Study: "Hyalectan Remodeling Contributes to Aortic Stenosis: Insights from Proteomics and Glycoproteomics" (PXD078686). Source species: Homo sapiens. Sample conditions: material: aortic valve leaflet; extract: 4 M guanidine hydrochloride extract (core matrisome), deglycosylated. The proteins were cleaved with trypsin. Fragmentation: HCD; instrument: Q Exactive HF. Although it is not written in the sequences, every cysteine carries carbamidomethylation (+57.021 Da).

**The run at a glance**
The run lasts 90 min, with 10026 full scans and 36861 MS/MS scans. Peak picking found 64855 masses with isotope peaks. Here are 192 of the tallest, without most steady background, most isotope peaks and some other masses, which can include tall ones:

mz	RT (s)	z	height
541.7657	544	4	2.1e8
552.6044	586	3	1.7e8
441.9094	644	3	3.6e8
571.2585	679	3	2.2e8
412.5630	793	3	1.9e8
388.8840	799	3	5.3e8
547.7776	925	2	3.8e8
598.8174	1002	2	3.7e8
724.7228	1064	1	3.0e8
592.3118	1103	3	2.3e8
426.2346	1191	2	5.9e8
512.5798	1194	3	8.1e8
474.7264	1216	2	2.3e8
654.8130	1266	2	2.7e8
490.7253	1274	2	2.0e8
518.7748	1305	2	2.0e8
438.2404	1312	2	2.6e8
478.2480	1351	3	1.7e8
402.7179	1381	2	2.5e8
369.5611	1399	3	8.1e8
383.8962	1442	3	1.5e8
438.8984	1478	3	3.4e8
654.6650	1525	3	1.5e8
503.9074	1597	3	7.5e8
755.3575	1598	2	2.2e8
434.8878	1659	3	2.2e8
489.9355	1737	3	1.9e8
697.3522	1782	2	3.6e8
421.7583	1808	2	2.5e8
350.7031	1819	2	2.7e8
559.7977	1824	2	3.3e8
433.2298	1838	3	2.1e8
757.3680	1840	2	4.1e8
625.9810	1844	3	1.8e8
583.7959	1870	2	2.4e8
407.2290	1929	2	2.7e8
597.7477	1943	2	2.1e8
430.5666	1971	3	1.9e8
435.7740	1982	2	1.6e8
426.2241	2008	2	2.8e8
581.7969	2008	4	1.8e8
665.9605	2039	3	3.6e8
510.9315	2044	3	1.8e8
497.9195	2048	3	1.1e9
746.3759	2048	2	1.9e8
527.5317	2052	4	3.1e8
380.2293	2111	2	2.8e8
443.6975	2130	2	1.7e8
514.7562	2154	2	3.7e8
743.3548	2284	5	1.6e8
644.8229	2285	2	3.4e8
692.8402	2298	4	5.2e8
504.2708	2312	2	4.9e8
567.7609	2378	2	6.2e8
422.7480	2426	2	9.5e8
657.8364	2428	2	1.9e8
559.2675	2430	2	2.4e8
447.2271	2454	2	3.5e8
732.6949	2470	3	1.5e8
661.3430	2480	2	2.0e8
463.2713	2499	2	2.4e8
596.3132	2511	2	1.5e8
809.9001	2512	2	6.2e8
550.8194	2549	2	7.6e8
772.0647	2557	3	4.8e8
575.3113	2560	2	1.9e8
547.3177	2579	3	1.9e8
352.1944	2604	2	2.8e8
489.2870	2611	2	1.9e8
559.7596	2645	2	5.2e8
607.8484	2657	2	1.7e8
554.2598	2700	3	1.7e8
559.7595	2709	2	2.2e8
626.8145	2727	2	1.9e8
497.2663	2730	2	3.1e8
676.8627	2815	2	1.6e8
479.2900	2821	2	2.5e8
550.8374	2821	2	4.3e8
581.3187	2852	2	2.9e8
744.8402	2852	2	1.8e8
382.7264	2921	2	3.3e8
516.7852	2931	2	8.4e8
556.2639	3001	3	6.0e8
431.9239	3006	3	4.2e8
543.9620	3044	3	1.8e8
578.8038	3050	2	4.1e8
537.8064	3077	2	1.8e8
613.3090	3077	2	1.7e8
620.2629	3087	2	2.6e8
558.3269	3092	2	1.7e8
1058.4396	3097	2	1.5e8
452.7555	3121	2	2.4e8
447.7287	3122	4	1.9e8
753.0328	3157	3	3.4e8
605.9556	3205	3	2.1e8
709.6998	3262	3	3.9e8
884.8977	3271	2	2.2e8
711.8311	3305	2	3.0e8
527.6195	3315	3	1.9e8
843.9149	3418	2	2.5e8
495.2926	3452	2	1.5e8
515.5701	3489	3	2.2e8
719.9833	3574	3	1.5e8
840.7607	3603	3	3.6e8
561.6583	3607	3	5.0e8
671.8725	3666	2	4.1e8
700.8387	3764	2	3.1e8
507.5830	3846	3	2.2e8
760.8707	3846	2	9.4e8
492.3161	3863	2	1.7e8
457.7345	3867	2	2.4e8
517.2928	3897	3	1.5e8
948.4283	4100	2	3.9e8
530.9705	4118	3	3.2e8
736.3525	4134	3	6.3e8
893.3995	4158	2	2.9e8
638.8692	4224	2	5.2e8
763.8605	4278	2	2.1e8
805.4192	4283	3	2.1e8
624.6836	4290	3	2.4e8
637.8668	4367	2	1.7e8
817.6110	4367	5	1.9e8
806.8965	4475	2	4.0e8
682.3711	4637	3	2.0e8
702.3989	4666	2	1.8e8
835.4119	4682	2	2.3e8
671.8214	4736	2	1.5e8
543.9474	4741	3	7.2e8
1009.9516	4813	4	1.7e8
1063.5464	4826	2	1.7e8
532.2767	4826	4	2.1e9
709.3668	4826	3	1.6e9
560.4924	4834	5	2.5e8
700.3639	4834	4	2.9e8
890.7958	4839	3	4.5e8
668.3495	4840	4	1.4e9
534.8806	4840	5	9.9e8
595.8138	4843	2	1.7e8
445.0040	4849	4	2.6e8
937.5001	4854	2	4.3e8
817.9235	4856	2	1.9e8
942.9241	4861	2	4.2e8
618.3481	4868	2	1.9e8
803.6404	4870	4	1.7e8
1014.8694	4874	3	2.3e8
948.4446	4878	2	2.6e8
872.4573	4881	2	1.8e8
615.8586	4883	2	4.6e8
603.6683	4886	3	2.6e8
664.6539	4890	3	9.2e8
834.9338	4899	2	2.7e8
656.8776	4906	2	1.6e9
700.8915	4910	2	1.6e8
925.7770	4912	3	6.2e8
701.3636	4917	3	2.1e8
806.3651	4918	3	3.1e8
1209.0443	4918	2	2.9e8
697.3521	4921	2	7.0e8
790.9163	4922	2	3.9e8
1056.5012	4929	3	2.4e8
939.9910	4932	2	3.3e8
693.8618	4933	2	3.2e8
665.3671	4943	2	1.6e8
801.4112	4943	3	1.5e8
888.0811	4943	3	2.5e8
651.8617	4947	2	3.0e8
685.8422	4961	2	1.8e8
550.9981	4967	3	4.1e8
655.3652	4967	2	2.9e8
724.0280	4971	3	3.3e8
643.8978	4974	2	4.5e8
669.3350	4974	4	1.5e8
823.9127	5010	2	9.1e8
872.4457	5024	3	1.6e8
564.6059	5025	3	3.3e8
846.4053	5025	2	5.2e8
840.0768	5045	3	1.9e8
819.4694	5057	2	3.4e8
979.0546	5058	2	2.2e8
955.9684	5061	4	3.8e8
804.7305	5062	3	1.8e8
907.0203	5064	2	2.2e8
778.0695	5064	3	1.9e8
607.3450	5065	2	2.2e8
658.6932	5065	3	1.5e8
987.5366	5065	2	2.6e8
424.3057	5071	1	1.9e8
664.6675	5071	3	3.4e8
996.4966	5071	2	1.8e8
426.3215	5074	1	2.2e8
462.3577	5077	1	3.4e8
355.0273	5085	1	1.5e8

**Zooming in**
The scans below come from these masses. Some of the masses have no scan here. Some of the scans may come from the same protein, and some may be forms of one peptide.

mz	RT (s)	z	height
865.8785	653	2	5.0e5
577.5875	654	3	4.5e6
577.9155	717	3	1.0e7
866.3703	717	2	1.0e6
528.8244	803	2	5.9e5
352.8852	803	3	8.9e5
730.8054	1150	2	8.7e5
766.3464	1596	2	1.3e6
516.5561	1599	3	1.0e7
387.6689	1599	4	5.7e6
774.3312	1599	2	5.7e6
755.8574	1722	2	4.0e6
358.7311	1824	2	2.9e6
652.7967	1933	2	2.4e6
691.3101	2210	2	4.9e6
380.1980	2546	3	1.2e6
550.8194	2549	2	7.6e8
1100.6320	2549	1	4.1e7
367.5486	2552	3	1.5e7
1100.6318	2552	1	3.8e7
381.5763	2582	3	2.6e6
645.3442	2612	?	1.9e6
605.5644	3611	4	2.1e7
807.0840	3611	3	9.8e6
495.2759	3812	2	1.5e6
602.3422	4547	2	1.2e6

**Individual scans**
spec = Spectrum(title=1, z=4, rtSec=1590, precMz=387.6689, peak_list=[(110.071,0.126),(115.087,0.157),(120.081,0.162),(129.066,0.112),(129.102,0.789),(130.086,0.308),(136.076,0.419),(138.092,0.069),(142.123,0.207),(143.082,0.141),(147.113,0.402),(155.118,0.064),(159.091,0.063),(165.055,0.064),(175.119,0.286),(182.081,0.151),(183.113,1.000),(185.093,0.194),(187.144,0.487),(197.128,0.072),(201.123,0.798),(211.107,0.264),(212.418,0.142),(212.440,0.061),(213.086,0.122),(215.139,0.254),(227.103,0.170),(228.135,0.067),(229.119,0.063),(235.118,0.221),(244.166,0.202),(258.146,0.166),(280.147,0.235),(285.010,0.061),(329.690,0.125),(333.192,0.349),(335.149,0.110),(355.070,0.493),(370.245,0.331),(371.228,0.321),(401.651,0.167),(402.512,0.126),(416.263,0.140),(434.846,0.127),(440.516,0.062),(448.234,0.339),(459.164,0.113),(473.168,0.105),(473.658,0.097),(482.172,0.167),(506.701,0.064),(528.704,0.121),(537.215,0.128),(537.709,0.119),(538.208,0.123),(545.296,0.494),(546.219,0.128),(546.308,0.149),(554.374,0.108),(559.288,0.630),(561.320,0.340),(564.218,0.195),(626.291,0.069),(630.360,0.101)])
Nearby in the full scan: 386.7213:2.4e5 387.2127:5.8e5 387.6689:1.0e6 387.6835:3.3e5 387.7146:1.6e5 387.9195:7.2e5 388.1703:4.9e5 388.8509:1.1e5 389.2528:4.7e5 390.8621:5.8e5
Matched peaks: 147.113 [y1 +K], 138.092 [y2²⁺ +Q], 482.172 [y7²⁺], 546.219 [y8²⁺ +K], 440.516 [y10³⁺ +DL], 229.119 [b2 +EV], 129.102 [y1-H2O], 130.086 [y1-NH3], 258.146 [y2-NH3], 473.168 [y7-H2O²⁺], 473.658 [y7-NH3²⁺], 537.215 [y8-H2O²⁺], 537.709 [y8-NH3²⁺], 211.107 [b2-H2O], 506.701 [b8-H2O²⁺], 564.218 [b9-H2O²⁺], 201.123 [a2], 136.076 [Y immonium], 538.208 [y8-NH3²⁺ M+1]
Peptide: EVDLKDYEDQQK plus a calcium ion in place of two protons (+37.947 Da), site not determined
Conf.: 0.40
Not ruled out: none found
From: Fibrinogen alpha chain (FGA, P02671), if the peptide is right

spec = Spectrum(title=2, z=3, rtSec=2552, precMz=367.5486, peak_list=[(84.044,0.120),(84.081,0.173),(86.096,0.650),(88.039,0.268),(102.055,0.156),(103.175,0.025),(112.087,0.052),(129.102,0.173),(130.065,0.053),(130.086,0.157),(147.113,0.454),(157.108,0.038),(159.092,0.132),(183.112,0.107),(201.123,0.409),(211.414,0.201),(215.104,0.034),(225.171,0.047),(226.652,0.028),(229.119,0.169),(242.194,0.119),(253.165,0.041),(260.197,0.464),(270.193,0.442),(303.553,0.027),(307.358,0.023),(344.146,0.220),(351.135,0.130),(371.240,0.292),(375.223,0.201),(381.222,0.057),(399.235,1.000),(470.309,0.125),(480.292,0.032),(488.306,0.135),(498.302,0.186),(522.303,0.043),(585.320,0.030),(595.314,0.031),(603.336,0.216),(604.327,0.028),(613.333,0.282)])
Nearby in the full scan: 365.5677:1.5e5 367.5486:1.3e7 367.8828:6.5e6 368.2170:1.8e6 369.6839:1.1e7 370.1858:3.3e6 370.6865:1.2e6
Matched peaks: 147.113 [y1 +K], 260.197 [y2 +I], 375.223 [y3 +D], 488.306 [y4 +I], 603.336 [y5 +D], 270.193 [b2 +RL], 399.235 [b3 +E], 498.302 [b4 +V], 613.333 [b5 +D], 129.102 [y1-H2O], 130.086 [y1-NH3], 585.320 [y5-H2O], 253.165 [b2-NH3], 381.222 [b3-H2O], 480.292 [b4-H2O], 595.314 [b5-H2O], 242.194 [a2], 371.240 [a3], 470.309 [a4], 201.123 [int EV-CO], 215.104 [int VD], 229.119 [int EV], 344.146 [int EVD], 84.044 [E-H2O immonium], 84.081 [K-NH3 immonium], 86.096 [L/I immonium], 88.039 [D immonium], 102.055 [E immonium], 112.087 [R-NH3 immonium]
Peptide: RLEVDIDIK
Conf.: 0.99
Not ruled out: none found
From: Fibrinogen alpha chain (FGA, P02671)

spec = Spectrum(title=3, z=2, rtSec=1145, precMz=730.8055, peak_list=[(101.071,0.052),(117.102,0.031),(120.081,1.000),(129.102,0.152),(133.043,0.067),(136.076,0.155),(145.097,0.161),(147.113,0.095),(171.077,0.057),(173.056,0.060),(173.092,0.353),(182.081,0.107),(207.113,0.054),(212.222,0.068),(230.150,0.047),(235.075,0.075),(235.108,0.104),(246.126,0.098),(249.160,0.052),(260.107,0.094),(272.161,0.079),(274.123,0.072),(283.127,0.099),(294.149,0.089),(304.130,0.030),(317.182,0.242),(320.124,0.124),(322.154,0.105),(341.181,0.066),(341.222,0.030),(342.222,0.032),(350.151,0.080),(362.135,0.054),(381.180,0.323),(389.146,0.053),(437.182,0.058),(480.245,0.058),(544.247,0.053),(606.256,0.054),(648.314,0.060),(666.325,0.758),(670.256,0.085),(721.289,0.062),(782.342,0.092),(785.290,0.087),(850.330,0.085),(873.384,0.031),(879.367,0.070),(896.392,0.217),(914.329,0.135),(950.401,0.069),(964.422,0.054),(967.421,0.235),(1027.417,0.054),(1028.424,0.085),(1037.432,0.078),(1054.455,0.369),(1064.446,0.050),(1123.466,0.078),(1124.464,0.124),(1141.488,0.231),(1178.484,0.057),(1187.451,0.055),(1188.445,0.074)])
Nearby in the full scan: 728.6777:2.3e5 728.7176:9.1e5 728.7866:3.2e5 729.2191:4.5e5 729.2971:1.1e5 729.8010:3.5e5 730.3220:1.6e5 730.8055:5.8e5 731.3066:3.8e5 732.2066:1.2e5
Matched peaks: 182.081 [y1 +Y], 283.127 [y2 +T], 782.342 [y6], 896.392 [y7 +N], 967.421 [y8 +A], 1054.455 [y9 +S], 1141.488 [y10 +S], 173.056 [b2 +GD], 320.124 [b3 +F], 1064.446 [b10], 1178.484 [b11 +N], 879.367 [y7-NH3], 950.401 [y8-NH3], 1037.432 [y9-NH3], 1123.466 [y10-H2O], 1124.464 [y10-NH3], 389.146 [b4-H2O], 207.113 [int FS-CO], 235.108 [int FS], 120.081 [F immonium], 136.076 [Y immonium]
Peptide: GDFSSANNRDNTY
Conf.: 0.99
Not ruled out: none found
From: Fibrinogen alpha chain (FGA, P02671)

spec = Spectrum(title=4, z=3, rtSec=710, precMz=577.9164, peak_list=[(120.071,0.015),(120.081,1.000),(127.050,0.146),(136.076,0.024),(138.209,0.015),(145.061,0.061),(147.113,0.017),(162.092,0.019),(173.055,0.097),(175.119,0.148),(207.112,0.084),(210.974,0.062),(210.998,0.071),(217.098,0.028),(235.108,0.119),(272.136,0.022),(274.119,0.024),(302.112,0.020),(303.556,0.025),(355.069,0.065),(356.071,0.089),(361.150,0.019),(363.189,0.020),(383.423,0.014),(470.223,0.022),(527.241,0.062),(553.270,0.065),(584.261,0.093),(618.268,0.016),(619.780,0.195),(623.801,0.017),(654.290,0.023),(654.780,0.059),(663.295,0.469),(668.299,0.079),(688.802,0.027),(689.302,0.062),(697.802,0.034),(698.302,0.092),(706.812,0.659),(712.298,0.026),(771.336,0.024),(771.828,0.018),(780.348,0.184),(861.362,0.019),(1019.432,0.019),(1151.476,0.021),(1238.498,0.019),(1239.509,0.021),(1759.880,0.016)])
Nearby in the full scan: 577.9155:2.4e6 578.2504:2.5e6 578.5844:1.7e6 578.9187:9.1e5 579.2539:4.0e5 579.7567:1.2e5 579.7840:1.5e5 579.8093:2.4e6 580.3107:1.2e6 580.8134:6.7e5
Matched peaks: 175.119 [y1 +R], 553.270 [y4 +TYN], 668.299 [y5 +N[Deamidated]], 470.223 [y7²⁺ +RD], 527.241 [y8²⁺ +N], 584.261 [y9²⁺ +N], 619.780 [y10²⁺ +A], 663.295 [y11²⁺ +S], 706.812 [y12²⁺ +S], 780.348 [y13²⁺ +F], 173.055 [b2 +GD], 272.136 [y2-NH3], 654.290 [y11-H2O²⁺], 654.780 [y11-NH3²⁺], 697.802 [y12-H2O²⁺], 698.302 [y12-NH3²⁺], 771.336 [y13-H2O²⁺], 771.828 [y13-NH3²⁺], 302.112 [b3-H2O], 145.061 [a2], 207.112 [int FS-CO], 217.098 [int FS-H2O], 235.108 [int FS], 120.081 [F immonium], 136.076 [Y immonium]
Peptide: GDFSSANNRDN[Deamidated]TYNR
Conf.: 0.95
Not ruled out: none found
From: Fibrinogen alpha chain (FGA, P02671)

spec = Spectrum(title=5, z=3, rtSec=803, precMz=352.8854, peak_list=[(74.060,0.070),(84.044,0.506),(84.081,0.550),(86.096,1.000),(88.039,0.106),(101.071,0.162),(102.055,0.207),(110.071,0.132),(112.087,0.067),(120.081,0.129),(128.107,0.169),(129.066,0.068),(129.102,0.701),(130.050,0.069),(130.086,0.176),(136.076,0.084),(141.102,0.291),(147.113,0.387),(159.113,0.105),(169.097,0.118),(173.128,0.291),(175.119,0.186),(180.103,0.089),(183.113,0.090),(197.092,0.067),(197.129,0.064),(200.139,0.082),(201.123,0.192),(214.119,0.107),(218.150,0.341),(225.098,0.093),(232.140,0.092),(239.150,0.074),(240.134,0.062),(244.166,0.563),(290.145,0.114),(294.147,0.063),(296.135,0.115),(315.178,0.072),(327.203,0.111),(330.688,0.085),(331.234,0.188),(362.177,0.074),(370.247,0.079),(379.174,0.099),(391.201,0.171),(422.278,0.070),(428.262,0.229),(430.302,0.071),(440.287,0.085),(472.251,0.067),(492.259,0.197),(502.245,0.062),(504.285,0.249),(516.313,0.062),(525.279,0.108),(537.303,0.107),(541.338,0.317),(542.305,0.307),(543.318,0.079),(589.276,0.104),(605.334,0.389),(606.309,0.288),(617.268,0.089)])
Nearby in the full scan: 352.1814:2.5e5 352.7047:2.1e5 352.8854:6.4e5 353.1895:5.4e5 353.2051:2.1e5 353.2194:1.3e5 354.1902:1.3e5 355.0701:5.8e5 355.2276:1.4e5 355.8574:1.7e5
Matched peaks: 147.113 [y1 +K], 74.060 [y1²⁺], 218.150 [y2 +A], 331.234 [y3 +I], 430.302 [y4 +V], 370.247 [b3 +KQL], 129.102 [y1-H2O], 130.086 [y1-NH3], 200.139 [y2-H2O], 201.123 [y2-NH3], 541.338 [y5-NH3], 239.150 [b2-H2O], 240.134 [b2-NH3], 120.081 [b2-H2O²⁺], 84.044 [E-H2O immonium], 84.081 [K-NH3 immonium], 86.096 [L/I immonium], 101.071 [Q immonium], 102.055 [E immonium]
Peptide: KQLEQVIAK
Conf.: 0.99
Not ruled out: none found
From: Fibrinogen alpha chain (FGA, P02671)

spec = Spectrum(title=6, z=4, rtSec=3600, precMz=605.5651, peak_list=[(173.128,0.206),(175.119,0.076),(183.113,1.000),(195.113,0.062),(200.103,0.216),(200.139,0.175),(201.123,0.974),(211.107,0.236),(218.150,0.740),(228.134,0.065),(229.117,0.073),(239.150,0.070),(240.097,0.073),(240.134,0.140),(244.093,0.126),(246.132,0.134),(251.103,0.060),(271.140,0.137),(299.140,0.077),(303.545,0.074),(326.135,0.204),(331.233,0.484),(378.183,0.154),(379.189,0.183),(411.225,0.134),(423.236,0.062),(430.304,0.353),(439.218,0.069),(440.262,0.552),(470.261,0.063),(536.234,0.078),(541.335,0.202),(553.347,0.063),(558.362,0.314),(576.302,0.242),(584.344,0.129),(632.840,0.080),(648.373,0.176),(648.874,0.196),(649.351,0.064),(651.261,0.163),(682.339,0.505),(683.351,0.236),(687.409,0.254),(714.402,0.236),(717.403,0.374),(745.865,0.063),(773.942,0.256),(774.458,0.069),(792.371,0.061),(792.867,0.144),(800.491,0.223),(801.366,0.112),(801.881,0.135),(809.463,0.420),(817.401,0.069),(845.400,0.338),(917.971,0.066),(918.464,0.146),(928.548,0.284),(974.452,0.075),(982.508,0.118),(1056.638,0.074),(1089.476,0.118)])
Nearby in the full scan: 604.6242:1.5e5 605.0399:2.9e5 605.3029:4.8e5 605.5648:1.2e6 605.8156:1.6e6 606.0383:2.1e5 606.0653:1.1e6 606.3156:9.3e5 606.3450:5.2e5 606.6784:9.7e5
Relative to scan 5, this peptide measures about 1362.60 Da heavier. Shared peaks include scan 5's y2, y3 and y4.
Matched peaks: 218.150 [y2 +AK], 331.233 [y3 +I], 430.304 [y4 +V], 558.362 [y5 +Q], 687.409 [y6 +E], 800.491 [y7 +L], 928.548 [y8 +Q], 1056.638 [y9 +K], 714.402 [y12²⁺ +DQQ], 917.971 [y15²⁺ +DYE], 229.117 [b2 +EV], 200.139 [y2-H2O], 541.335 [y5-NH3], 584.344 [y10-NH3²⁺], 648.373 [y11-NH3²⁺], 211.107 [b2-H2O], 326.135 [b3-H2O], 439.218 [b4-H2O], 682.339 [b6-H2O], 845.400 [b7-H2O], 974.452 [b8-H2O], 1089.476 [b9-H2O], 801.366 [b13-H2O²⁺], 801.881 [b13-NH3²⁺], 201.123 [a2], 228.134 [int QV], 244.093 [int DQ], 470.261 [int LEQV], 536.234 [int KDYE], 648.874 [y11-NH3²⁺ M+1]
Peptide: EVDLKDYEDQQKQLEQVIAK
Conf.: 0.99
Not ruled out: none found
From: Fibrinogen alpha chain (FGA, P02671)

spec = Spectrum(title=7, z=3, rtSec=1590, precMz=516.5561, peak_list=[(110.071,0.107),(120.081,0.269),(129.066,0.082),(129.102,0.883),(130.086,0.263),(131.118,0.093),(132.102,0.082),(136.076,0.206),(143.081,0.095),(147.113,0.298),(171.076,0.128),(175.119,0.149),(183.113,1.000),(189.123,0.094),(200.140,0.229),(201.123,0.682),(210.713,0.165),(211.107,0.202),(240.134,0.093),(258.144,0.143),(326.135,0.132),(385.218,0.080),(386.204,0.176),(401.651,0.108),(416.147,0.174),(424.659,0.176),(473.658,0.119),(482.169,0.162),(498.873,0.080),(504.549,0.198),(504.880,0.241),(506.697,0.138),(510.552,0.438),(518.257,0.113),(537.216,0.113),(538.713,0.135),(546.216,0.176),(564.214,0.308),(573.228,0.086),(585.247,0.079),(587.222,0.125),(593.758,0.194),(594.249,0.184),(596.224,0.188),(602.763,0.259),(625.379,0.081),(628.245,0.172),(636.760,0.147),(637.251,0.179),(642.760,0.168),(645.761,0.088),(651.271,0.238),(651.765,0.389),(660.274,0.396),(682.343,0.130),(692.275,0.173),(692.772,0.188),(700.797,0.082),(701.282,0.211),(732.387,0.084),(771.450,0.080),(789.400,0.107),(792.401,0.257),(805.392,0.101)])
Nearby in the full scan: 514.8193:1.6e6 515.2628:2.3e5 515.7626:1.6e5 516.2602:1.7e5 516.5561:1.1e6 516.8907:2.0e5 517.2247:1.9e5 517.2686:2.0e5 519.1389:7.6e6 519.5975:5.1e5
Matched peaks: 147.113 [y1 +K], 518.257 [y4 +DQQ], 424.659 [y6²⁺ +YE[Cation:Ca]], 482.169 [y7²⁺ +D], 546.216 [y8²⁺ +K], 602.763 [y9²⁺ +L], 660.274 [y10²⁺ +D], 573.228 [b9²⁺], 637.251 [b10²⁺ +Q], 701.282 [b11²⁺ +Q], 129.102 [y1-H2O], 130.086 [y1-NH3], 258.144 [y2-NH3], 385.218 [y3-H2O], 386.204 [y3-NH3], 416.147 [y6-NH3²⁺], 473.658 [y7-NH3²⁺], 537.216 [y8-H2O²⁺], 593.758 [y9-H2O²⁺], 594.249 [y9-NH3²⁺], 651.271 [y10-H2O²⁺], 651.765 [y10-NH3²⁺], 700.797 [y11-H2O²⁺], 211.107 [b2-H2O], 326.135 [b3-H2O], 682.343 [b6-H2O], 506.697 [b8-H2O²⁺], 564.214 [b9-H2O²⁺], 628.245 [b10-H2O²⁺], 692.275 [b11-H2O²⁺], 692.772 [b11-NH3²⁺], 201.123 [a2], 510.552 [precursor-H2O³⁺], 136.076 [Y immonium]
Peptide: EVDLKDYEDQQK with a calcium ion in place of two protons (+37.947 Da) (unlocalised)
Conf.: 0.90
Not ruled out: none found
From: Fibrinogen alpha chain (FGA, P02671)

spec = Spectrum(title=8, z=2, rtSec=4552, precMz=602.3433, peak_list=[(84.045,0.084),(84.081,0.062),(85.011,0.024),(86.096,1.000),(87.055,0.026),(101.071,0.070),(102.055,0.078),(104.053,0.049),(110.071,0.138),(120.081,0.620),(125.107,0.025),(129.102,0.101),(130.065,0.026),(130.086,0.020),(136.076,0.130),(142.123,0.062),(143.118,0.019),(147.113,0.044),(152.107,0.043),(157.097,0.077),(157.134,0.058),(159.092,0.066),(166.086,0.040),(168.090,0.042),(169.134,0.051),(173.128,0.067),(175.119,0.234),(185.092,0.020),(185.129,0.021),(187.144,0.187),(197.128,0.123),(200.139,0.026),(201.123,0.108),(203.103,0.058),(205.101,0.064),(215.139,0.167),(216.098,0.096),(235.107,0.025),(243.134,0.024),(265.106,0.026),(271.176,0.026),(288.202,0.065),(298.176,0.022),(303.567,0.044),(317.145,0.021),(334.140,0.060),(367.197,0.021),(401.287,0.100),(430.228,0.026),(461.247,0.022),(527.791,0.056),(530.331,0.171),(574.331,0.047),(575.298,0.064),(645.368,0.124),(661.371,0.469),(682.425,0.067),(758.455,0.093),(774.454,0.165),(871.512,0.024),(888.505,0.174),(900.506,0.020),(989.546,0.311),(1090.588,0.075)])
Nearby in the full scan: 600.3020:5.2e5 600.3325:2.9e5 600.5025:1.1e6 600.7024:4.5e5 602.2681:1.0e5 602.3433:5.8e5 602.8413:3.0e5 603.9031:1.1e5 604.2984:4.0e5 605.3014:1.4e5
Matched peaks: 175.119 [y1 +R], 288.202 [y2 +L], 401.287 [y3 +I], 530.331 [y4 +E], 661.371 [y5 +M], 774.454 [y6 +I], 888.505 [y7 +N], 989.546 [y8 +T], 1090.588 [y9 +T], 215.139 [b2 +LT], 430.228 [b4 +TN], 271.176 [y2-NH3], 197.128 [b2-H2O], 298.176 [b3-H2O], 187.144 [a2], 185.092 [int TT-H2O], 203.103 [int TT], 216.098 [int TN], 243.134 [int EI], 317.145 [int TTN], 84.045 [E-H2O immonium], 86.096 [L/I immonium], 87.055 [N immonium], 102.055 [E immonium], 104.053 [M immonium]
Peptide: LTTNIMEILR
Conf.: 0.99
Not ruled out: none found
From: Fibrinogen alpha chain (FGA, P02671)

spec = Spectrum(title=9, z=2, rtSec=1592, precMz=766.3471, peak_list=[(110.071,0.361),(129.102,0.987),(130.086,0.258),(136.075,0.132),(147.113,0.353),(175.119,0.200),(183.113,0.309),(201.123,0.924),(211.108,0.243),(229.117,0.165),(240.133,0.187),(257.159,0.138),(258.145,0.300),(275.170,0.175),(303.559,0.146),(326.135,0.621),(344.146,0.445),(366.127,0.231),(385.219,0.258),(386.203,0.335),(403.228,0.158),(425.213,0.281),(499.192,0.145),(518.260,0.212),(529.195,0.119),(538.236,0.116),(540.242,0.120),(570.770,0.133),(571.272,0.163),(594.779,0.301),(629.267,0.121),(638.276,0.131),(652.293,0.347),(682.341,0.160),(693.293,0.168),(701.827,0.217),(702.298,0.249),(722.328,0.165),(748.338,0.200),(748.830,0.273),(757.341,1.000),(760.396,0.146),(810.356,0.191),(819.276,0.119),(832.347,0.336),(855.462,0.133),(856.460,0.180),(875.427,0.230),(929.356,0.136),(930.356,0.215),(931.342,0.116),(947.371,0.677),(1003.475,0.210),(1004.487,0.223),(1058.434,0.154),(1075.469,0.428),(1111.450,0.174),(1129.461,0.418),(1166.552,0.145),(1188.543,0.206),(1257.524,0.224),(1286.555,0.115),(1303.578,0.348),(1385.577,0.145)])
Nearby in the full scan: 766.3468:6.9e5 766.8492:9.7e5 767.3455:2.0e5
Relative to scan 7, this peptide measures about 15.97 Da lighter. Shared peaks include that scan's y1 and y4. Moved by the same mass, divided by the ion's charge: that scan's b10²⁺ to 629.267, b11²⁺ to 693.293, y8²⁺ to 538.236, y9²⁺ to 594.779, y10²⁺ to 652.293.
Matched peaks: 147.113 [y1 +K], 275.170 [y2 +Q], 403.228 [y3 +Q], 518.260 [y4 +D], 832.347 [y6 +YE[Cation:Na]], 947.371 [y7 +D], 1075.469 [y8 +K], 538.236 [y8²⁺], 1188.543 [y9 +L], 594.779 [y9²⁺], 1303.578 [y10 +D], 652.293 [y10²⁺], 701.827 [y11²⁺ +V], 229.117 [b2 +EV], 344.146 [b3 +D], 1129.461 [b9], 1257.524 [b10 +Q], 629.267 [b10²⁺], 1385.577 [b11 +Q], 693.293 [b11²⁺], 129.102 [y1-H2O], 130.086 [y1-NH3], 257.159 [y2-H2O], 258.145 [y2-NH3], 385.219 [y3-H2O], 386.203 [y3-NH3], 929.356 [y7-H2O], 930.356 [y7-NH3], 1058.434 [y8-NH3], 1286.555 [y10-NH3], 211.108 [b2-H2O], 326.135 [b3-H2O], 682.341 [b6-H2O], 1111.450 [b9-H2O], 201.123 [a2], 757.341 [precursor-H2O²⁺], 136.075 [Y immonium]
Peptide: EVDLKDYEDQQK with a sodium ion in place of a proton (+21.982 Da) (unlocalised)
Conf.: 0.90
Not ruled out: none found
From: Fibrinogen alpha chain (FGA, P02671)

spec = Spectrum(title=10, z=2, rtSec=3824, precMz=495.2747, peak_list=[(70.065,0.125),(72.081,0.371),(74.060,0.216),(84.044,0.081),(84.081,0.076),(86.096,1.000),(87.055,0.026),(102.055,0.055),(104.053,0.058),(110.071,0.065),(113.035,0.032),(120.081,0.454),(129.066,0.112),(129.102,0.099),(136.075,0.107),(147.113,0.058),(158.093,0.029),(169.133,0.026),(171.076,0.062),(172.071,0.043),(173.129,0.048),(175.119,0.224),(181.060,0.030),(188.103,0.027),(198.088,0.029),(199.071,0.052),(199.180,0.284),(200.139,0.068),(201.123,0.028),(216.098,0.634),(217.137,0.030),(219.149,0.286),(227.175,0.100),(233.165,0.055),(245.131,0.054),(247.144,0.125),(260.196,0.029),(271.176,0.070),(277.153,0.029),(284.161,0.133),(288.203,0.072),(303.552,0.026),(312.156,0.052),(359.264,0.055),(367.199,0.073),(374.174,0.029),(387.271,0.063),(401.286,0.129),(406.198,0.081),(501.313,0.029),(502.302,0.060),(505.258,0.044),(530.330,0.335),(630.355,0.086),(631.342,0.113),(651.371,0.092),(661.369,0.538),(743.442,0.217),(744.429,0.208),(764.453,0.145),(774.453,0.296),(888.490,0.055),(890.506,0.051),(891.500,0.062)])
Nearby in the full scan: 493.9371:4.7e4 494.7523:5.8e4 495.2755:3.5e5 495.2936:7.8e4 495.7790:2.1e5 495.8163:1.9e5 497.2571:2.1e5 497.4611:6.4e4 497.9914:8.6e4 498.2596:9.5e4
Against scan 8, this peptide measures about 214.14 Da lighter. Shared peaks include scan 8's y1, y2, y3, y4, y5, y6 and y7. Shifted by that mass: that scan's b4 to 216.098 (b2 here).
Matched peaks: 175.119 [y1 +R], 288.203 [y2 +L], 401.286 [y3 +I], 530.330 [y4 +E], 661.369 [y5 +M], 774.453 [y6 +I], 888.490 [y7 +N], 216.098 [b2 +TN], 158.093 [y1-NH3], 271.176 [y2-NH3], 198.088 [b2-H2O], 199.071 [b2-NH3], 312.156 [b3-NH3], 74.060 [a1], 188.103 [a2], 199.180 [int IL-CO], 217.137 [int IM-CO], 227.175 [int IL], 245.131 [int IM], 374.174 [int IME], 84.044 [E-H2O immonium], 86.096 [L/I immonium], 87.055 [N immonium], 102.055 [E immonium], 104.053 [M immonium]
Peptide: TNIMEILR
Conf.: 0.99
Not ruled out: none found
From: Fibrinogen alpha chain (FGA, P02671)

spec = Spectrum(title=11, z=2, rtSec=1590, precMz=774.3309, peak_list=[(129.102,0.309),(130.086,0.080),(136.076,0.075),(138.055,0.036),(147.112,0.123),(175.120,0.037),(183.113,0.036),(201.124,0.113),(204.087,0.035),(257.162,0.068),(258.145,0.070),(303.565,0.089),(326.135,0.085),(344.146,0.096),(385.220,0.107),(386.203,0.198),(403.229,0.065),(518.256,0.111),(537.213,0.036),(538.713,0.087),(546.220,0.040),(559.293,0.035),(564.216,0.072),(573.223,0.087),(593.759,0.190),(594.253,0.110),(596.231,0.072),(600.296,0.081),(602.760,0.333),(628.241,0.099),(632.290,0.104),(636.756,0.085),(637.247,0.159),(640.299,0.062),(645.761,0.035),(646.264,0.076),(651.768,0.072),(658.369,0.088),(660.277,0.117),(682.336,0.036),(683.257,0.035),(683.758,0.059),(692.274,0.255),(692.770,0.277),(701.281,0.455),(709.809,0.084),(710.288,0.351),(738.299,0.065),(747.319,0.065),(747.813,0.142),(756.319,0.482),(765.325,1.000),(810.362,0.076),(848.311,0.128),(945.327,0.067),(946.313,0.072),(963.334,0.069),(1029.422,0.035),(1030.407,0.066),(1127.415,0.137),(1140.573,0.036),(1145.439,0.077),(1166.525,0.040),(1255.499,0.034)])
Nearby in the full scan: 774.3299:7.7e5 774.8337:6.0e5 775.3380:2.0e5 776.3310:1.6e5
Same neutral mass as scan 7, at another charge and at about the same time. A modification may sit on another residue here, which would move the fragments between the two sites. Recurring here: scan 7's b9²⁺, b10²⁺, b11²⁺, y1, y4, y8²⁺, y9²⁺ and y10²⁺.
Matched peaks: 147.112 [y1 +K], 403.229 [y3 +QQ], 518.256 [y4 +D], 810.362 [y6 +YE], 963.334 [y7 +D[Cation:Ca]], 546.220 [y8²⁺ +K], 602.760 [y9²⁺ +L], 660.277 [y10²⁺ +D], 709.809 [y11²⁺ +V], 344.146 [b3 +EVD], 738.299 [b6 +LKD[Cation:Ca]], 1030.407 [b8 +YE], 1145.439 [b9 +D], 573.223 [b9²⁺], 637.247 [b10²⁺ +Q], 701.281 [b11²⁺ +Q], 129.102 [y1-H2O], 130.086 [y1-NH3], 257.162 [y2-H2O], 258.145 [y2-NH3], 385.220 [y3-H2O], 386.203 [y3-NH3], 945.327 [y7-H2O], 946.313 [y7-NH3], 537.213 [y8-H2O²⁺], 593.759 [y9-H2O²⁺], 594.253 [y9-NH3²⁺], 651.768 [y10-NH3²⁺], 326.135 [b3-H2O], 1127.415 [b9-H2O], 564.216 [b9-H2O²⁺], 1255.499 [b10-H2O], 628.241 [b10-H2O²⁺], 692.274 [b11-H2O²⁺], 692.770 [b11-NH3²⁺], 201.124 [a2], 765.325 [precursor-H2O²⁺], 136.076 [Y immonium]
Peptide: EVDLKDYEDQQK with a calcium ion in place of two protons (+37.947 Da) (unlocalised)
Conf.: 0.90
Not ruled out: none found
From: Fibrinogen alpha chain (FGA, P02671)

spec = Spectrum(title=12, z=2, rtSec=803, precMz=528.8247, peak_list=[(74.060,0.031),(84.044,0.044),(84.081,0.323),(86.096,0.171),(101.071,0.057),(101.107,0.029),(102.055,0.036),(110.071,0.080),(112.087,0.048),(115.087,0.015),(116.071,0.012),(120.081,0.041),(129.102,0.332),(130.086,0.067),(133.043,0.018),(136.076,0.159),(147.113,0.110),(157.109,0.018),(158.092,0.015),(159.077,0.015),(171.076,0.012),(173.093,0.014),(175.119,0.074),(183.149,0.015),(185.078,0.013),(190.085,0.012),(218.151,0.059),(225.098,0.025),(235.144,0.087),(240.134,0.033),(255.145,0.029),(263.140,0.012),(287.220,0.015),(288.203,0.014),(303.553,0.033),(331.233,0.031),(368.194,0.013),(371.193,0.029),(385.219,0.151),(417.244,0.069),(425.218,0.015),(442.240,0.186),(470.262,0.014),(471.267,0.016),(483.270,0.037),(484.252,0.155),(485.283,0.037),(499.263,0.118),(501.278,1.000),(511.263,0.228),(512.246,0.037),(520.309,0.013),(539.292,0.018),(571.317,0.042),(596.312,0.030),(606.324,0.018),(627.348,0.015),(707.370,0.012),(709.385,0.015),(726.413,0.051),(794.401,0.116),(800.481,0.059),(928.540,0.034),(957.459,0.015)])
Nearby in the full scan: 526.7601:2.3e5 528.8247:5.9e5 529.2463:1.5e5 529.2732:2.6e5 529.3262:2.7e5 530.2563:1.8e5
The same neutral mass as scan 5, in a different charge state and at about the same time. Shared peaks include that scan's y1, y2 and y3.
Matched peaks: 147.113 [y1 +K], 218.151 [y2 +A], 331.233 [y3 +I], 800.481 [y7], 928.540 [y8 +Q], 627.348 [b5], 726.413 [b6 +V], 129.102 [y1-H2O], 130.086 [y1-NH3], 240.134 [b2-NH3], 709.385 [b6-NH3], 101.107 [a1], 520.309 [precursor-NH3²⁺], 84.044 [E-H2O immonium], 84.081 [K-NH3 immonium], 86.096 [L/I immonium], 101.071 [Q immonium], 102.055 [E immonium]
Peptide: KQLEQVIAK
Conf.: 0.90
Not ruled out: none found
From: Fibrinogen alpha chain (FGA, P02671)

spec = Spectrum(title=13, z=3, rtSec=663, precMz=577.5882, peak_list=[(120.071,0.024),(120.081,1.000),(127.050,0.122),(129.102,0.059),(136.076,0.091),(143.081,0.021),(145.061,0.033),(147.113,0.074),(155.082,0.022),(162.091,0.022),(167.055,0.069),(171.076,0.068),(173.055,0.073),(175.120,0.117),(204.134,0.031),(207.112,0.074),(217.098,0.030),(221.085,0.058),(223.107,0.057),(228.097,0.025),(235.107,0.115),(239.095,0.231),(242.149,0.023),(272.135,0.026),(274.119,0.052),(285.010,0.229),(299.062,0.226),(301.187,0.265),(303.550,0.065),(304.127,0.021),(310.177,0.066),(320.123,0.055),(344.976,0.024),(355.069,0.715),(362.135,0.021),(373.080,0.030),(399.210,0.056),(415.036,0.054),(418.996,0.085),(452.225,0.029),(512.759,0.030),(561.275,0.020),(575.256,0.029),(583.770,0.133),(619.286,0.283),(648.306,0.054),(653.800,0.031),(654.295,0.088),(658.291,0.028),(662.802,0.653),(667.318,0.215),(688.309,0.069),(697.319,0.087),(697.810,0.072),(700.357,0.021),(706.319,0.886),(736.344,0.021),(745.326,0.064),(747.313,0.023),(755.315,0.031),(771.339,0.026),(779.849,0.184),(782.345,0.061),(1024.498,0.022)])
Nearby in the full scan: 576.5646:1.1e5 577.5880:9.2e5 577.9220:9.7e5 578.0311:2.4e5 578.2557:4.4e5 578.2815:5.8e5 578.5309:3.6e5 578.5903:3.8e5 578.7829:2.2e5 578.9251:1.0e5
Relative to scan 4, this peptide measures about 0.98 Da lighter. The peaks in common include scan 4's b2 and y1. Moved by the same mass, divided by the ion's charge: scan 4's y5 to 667.318, y9²⁺ to 583.770, y10²⁺ to 619.286, y11²⁺ to 662.802, y12²⁺ to 706.319.
Matched peaks: 175.120 [y1 +R], 452.225 [y3 +YN], 667.318 [y5 +NT], 782.345 [y6 +D], 583.770 [y9²⁺ +NNR], 619.286 [y10²⁺ +A], 662.802 [y11²⁺ +S], 706.319 [y12²⁺ +S], 779.849 [y13²⁺ +F], 173.055 [b2 +GD], 320.123 [b3 +F], 272.135 [y2-NH3], 575.256 [y9-NH3²⁺], 653.800 [y11-H2O²⁺], 654.295 [y11-NH3²⁺], 697.319 [y12-H2O²⁺], 697.810 [y12-NH3²⁺], 771.339 [y13-NH3²⁺], 145.061 [a2], 207.112 [int FS-CO], 217.098 [int FS-H2O], 235.107 [int FS], 120.081 [F immonium], 136.076 [Y immonium]
Peptide: GDFSSANNRDNTYNR
Conf.: 0.99
Not ruled out: none found
From: Fibrinogen alpha chain (FGA, P02671)

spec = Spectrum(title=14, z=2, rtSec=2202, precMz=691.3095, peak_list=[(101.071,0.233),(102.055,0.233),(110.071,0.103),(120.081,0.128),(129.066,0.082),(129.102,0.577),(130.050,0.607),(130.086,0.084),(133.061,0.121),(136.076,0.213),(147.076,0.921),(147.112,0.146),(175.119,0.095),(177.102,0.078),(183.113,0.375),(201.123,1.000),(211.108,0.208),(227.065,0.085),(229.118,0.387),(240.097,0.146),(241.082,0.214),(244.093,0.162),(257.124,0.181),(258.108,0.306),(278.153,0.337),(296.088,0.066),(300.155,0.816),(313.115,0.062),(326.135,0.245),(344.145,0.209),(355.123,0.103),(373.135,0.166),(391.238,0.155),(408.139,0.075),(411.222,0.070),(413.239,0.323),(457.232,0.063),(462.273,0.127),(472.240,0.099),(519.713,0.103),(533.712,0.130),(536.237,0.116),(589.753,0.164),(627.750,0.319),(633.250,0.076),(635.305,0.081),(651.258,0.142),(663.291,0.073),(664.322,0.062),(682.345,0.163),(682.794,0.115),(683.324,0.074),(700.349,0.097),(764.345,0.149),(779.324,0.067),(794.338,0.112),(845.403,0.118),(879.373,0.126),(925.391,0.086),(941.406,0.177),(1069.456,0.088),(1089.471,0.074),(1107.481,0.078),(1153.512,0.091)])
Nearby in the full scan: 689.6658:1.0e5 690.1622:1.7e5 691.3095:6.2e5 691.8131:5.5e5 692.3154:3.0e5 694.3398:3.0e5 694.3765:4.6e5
Against scan 9, this peptide measures about 150.08 Da lighter. The peaks in common include scan 9's b2 and b3. Shifted by that mass: scan 9's y8 to 925.391 (y7 here), y10 to 1153.512 (y9 here).
Matched peaks: 147.076 [y1 +Q], 925.391 [y7], 1153.512 [y9 +DL], 229.118 [b2 +EV], 344.145 [b3 +D], 457.232 [b4 +L], 700.349 [b6 +KD], 1107.481 [b9 +YED], 129.066 [y1-H2O], 130.050 [y1-NH3], 257.124 [y2-H2O], 258.108 [y2-NH3], 373.135 [y3-NH3], 211.108 [b2-H2O], 326.135 [b3-H2O], 682.345 [b6-H2O], 683.324 [b6-NH3], 845.403 [b7-H2O], 1089.471 [b9-H2O], 102.055 [a1], 201.123 [a2], 682.794 [precursor-NH3²⁺], 244.093 [int DQ], 408.139 [int DYE], 472.240 [int DLKD], 536.237 [int KDYE], 101.071 [Q immonium], 136.076 [Y immonium]
Peptide: EVDLKDYEDQQ
Conf.: 0.99
Not ruled out: none found
From: Fibrinogen alpha chain (FGA, P02671)

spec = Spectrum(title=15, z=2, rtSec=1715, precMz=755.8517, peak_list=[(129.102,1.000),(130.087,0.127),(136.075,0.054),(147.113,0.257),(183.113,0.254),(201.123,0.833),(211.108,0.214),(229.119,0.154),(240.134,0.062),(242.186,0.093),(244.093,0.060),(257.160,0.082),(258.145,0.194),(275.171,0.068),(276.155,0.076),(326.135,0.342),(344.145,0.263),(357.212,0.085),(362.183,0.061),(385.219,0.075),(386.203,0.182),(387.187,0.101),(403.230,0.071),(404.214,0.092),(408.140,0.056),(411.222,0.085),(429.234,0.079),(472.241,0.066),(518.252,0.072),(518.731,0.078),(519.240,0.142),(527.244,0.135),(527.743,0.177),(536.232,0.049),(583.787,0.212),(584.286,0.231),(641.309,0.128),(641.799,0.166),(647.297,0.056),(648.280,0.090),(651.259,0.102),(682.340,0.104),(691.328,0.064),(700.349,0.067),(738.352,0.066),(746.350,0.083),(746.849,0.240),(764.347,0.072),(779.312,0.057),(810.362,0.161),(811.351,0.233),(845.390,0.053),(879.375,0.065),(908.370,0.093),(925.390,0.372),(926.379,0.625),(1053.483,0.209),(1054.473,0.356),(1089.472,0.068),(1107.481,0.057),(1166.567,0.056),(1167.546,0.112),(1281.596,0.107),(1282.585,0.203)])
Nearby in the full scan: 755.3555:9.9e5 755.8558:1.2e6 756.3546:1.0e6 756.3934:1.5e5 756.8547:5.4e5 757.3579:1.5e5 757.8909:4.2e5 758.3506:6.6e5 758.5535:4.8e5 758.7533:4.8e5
Compared with scan 9, the neutral mass is about 20.99 Da lighter. Recurring here: that scan's b2, b3, y1 and y2. Shifted by that mass, divided by the ion's charge: scan 9's y6 to 811.351, y7 to 926.379, y8 to 1054.473, y8²⁺ to 527.743, y9 to 1167.546.
Matched peaks: 147.113 [y1 +K], 275.171 [y2 +Q], 404.214 [y3 +Q[Deamidated]], 519.240 [y4 +D], 648.280 [y5 +E], 811.351 [y6 +Y], 926.379 [y7 +D], 1054.473 [y8 +K], 527.743 [y8²⁺], 1167.546 [y9 +L], 584.286 [y9²⁺], 1282.585 [y10 +D], 641.799 [y10²⁺], 691.328 [y11²⁺ +V], 229.119 [b2 +EV], 344.145 [b3 +D], 700.349 [b6 +LKD], 1107.481 [b9 +YED], 129.102 [y1-H2O], 130.087 [y1-NH3], 257.160 [y2-H2O], 258.145 [y2-NH3], 386.203 [y3-H2O], 387.187 [y3-NH3], 908.370 [y7-H2O], 518.731 [y8-H2O²⁺], 211.108 [b2-H2O], 326.135 [b3-H2O], 682.340 [b6-H2O], 845.390 [b7-H2O], 1089.472 [b9-H2O], 201.123 [a2], 746.849 [precursor-H2O²⁺], 242.186 [int LK], 357.212 [int DLK], 408.140 [int DYE], 472.241 [int DLKD], 536.232 [int KDYE], 136.075 [Y immonium]
Peptide: EVDLKDYEDQ[Deamidated]QK
Conf.: 0.60
Not ruled out: EVDLKDYEDQQ[Deamidated]K (0.20); EVDLKDYEDQQK at M+1 (0.15)
From: Fibrinogen alpha chain (FGA, P02671)

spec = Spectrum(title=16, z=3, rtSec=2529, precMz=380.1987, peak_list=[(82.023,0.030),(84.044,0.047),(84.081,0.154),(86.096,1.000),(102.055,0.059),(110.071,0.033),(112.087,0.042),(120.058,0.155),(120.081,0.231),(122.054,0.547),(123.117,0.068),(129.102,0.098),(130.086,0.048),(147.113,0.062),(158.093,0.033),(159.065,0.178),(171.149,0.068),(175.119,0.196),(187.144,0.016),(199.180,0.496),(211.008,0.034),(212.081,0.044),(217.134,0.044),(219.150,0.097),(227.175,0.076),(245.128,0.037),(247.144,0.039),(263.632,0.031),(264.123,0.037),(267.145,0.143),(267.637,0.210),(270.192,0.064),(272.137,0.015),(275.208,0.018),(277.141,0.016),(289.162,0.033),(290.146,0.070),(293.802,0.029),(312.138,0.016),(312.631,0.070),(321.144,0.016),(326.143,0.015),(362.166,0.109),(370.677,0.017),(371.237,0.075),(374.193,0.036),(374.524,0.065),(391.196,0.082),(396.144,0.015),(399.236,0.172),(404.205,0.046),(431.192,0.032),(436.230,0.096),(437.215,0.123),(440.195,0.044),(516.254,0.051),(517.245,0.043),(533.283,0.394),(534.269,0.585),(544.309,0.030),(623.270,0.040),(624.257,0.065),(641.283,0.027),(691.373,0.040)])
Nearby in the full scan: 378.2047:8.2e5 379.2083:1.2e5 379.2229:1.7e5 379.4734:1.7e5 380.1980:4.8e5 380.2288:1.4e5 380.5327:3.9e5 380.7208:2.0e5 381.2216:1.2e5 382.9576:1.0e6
Against scan 2, the neutral mass is about 37.95 Da heavier. Shared peaks include scan 2's b2, b3 and y1. Shifted by that mass: scan 2's y5 to 641.283.
Matched peaks: 147.113 [y1 +K], 263.632 [y4²⁺ +ID[Cation:Ca]I], 641.283 [y5 +D], 321.144 [y5²⁺], 370.677 [y6²⁺ +V], 270.192 [b2 +RL], 399.236 [b3 +E], 440.195 [b7²⁺], 129.102 [y1-H2O], 130.086 [y1-NH3], 396.144 [y3-NH3], 623.270 [y5-H2O], 624.257 [y5-NH3], 312.138 [y5-H2O²⁺], 312.631 [y5-NH3²⁺], 362.166 [y6-NH3²⁺], 431.192 [b7-H2O²⁺], 371.237 [a3], 374.193 [precursor-H2O³⁺], 374.524 [precursor-NH3³⁺], 84.044 [E-H2O immonium], 84.081 [K-NH3 immonium], 86.096 [L/I immonium], 102.055 [E immonium], 112.087 [R-NH3 immonium]
Peptide: RLEVDIDIK, carrying a calcium ion in place of two protons (+37.947 Da) at an undetermined site
Conf.: 0.60
Not ruled out: none found
From: Fibrinogen alpha chain (FGA, P02671), if the peptide is right

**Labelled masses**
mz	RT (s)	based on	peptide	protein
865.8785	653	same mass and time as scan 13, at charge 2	GDFSSANNRDNTYNR	FGA
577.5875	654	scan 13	GDFSSANNRDNTYNR	FGA
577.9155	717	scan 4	GDFSSANNRDN[Deamidated]TYNR	FGA
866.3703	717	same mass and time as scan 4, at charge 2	GDFSSANNRDN[Deamidated]TYNR	FGA
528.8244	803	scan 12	KQLEQVIAK	FGA
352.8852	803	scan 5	KQLEQVIAK	FGA
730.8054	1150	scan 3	GDFSSANNRDNTY	FGA
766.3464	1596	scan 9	EVDLKDYEDQQK with a sodium ion in place of a proton (+21.982 Da); the site is not settled	FGA
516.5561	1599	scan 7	EVDLKDYEDQQK plus a calcium ion in place of two protons (+37.947 Da), site not determined	FGA
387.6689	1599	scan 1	EVDLKDYEDQQK and a calcium ion in place of two protons (+37.947 Da), position not fixed by the fragments (only a guess)	FGA, if the peptide is right
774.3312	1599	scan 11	EVDLKDYEDQQK plus a calcium ion in place of two protons (+37.947 Da), site not determined	FGA
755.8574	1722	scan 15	EVDLKDYEDQ[Deamidated]QK (modification uncertain)	FGA
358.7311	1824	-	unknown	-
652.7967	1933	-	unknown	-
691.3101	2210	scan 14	EVDLKDYEDQQ	FGA
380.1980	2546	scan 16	RLEVDIDIK with a calcium ion in place of two protons (+37.947 Da); the site is not settled (uncertain)	FGA, if the peptide is right
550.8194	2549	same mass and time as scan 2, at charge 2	RLEVDIDIK	FGA
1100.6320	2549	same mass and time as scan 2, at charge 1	RLEVDIDIK	FGA
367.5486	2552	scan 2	RLEVDIDIK	FGA
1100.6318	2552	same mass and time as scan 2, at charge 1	RLEVDIDIK	FGA
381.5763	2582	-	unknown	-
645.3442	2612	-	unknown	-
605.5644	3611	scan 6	EVDLKDYEDQQKQLEQVIAK	FGA
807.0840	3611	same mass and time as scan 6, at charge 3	EVDLKDYEDQQKQLEQVIAK	FGA
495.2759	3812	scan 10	TNIMEILR	FGA
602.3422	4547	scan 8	LTTNIMEILR	FGA

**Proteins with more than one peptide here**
- Scans 2, 3, 4, 5, 6, 7, 8, 9, 10, 11, 12, 13, 14 and 15: 9 peptides of Fibrinogen alpha chain (FGA, P02671). These scans cover residues 105-129, 168-176 and 191-210 of its 866 residues. Scans 1 and 16 may belong here too.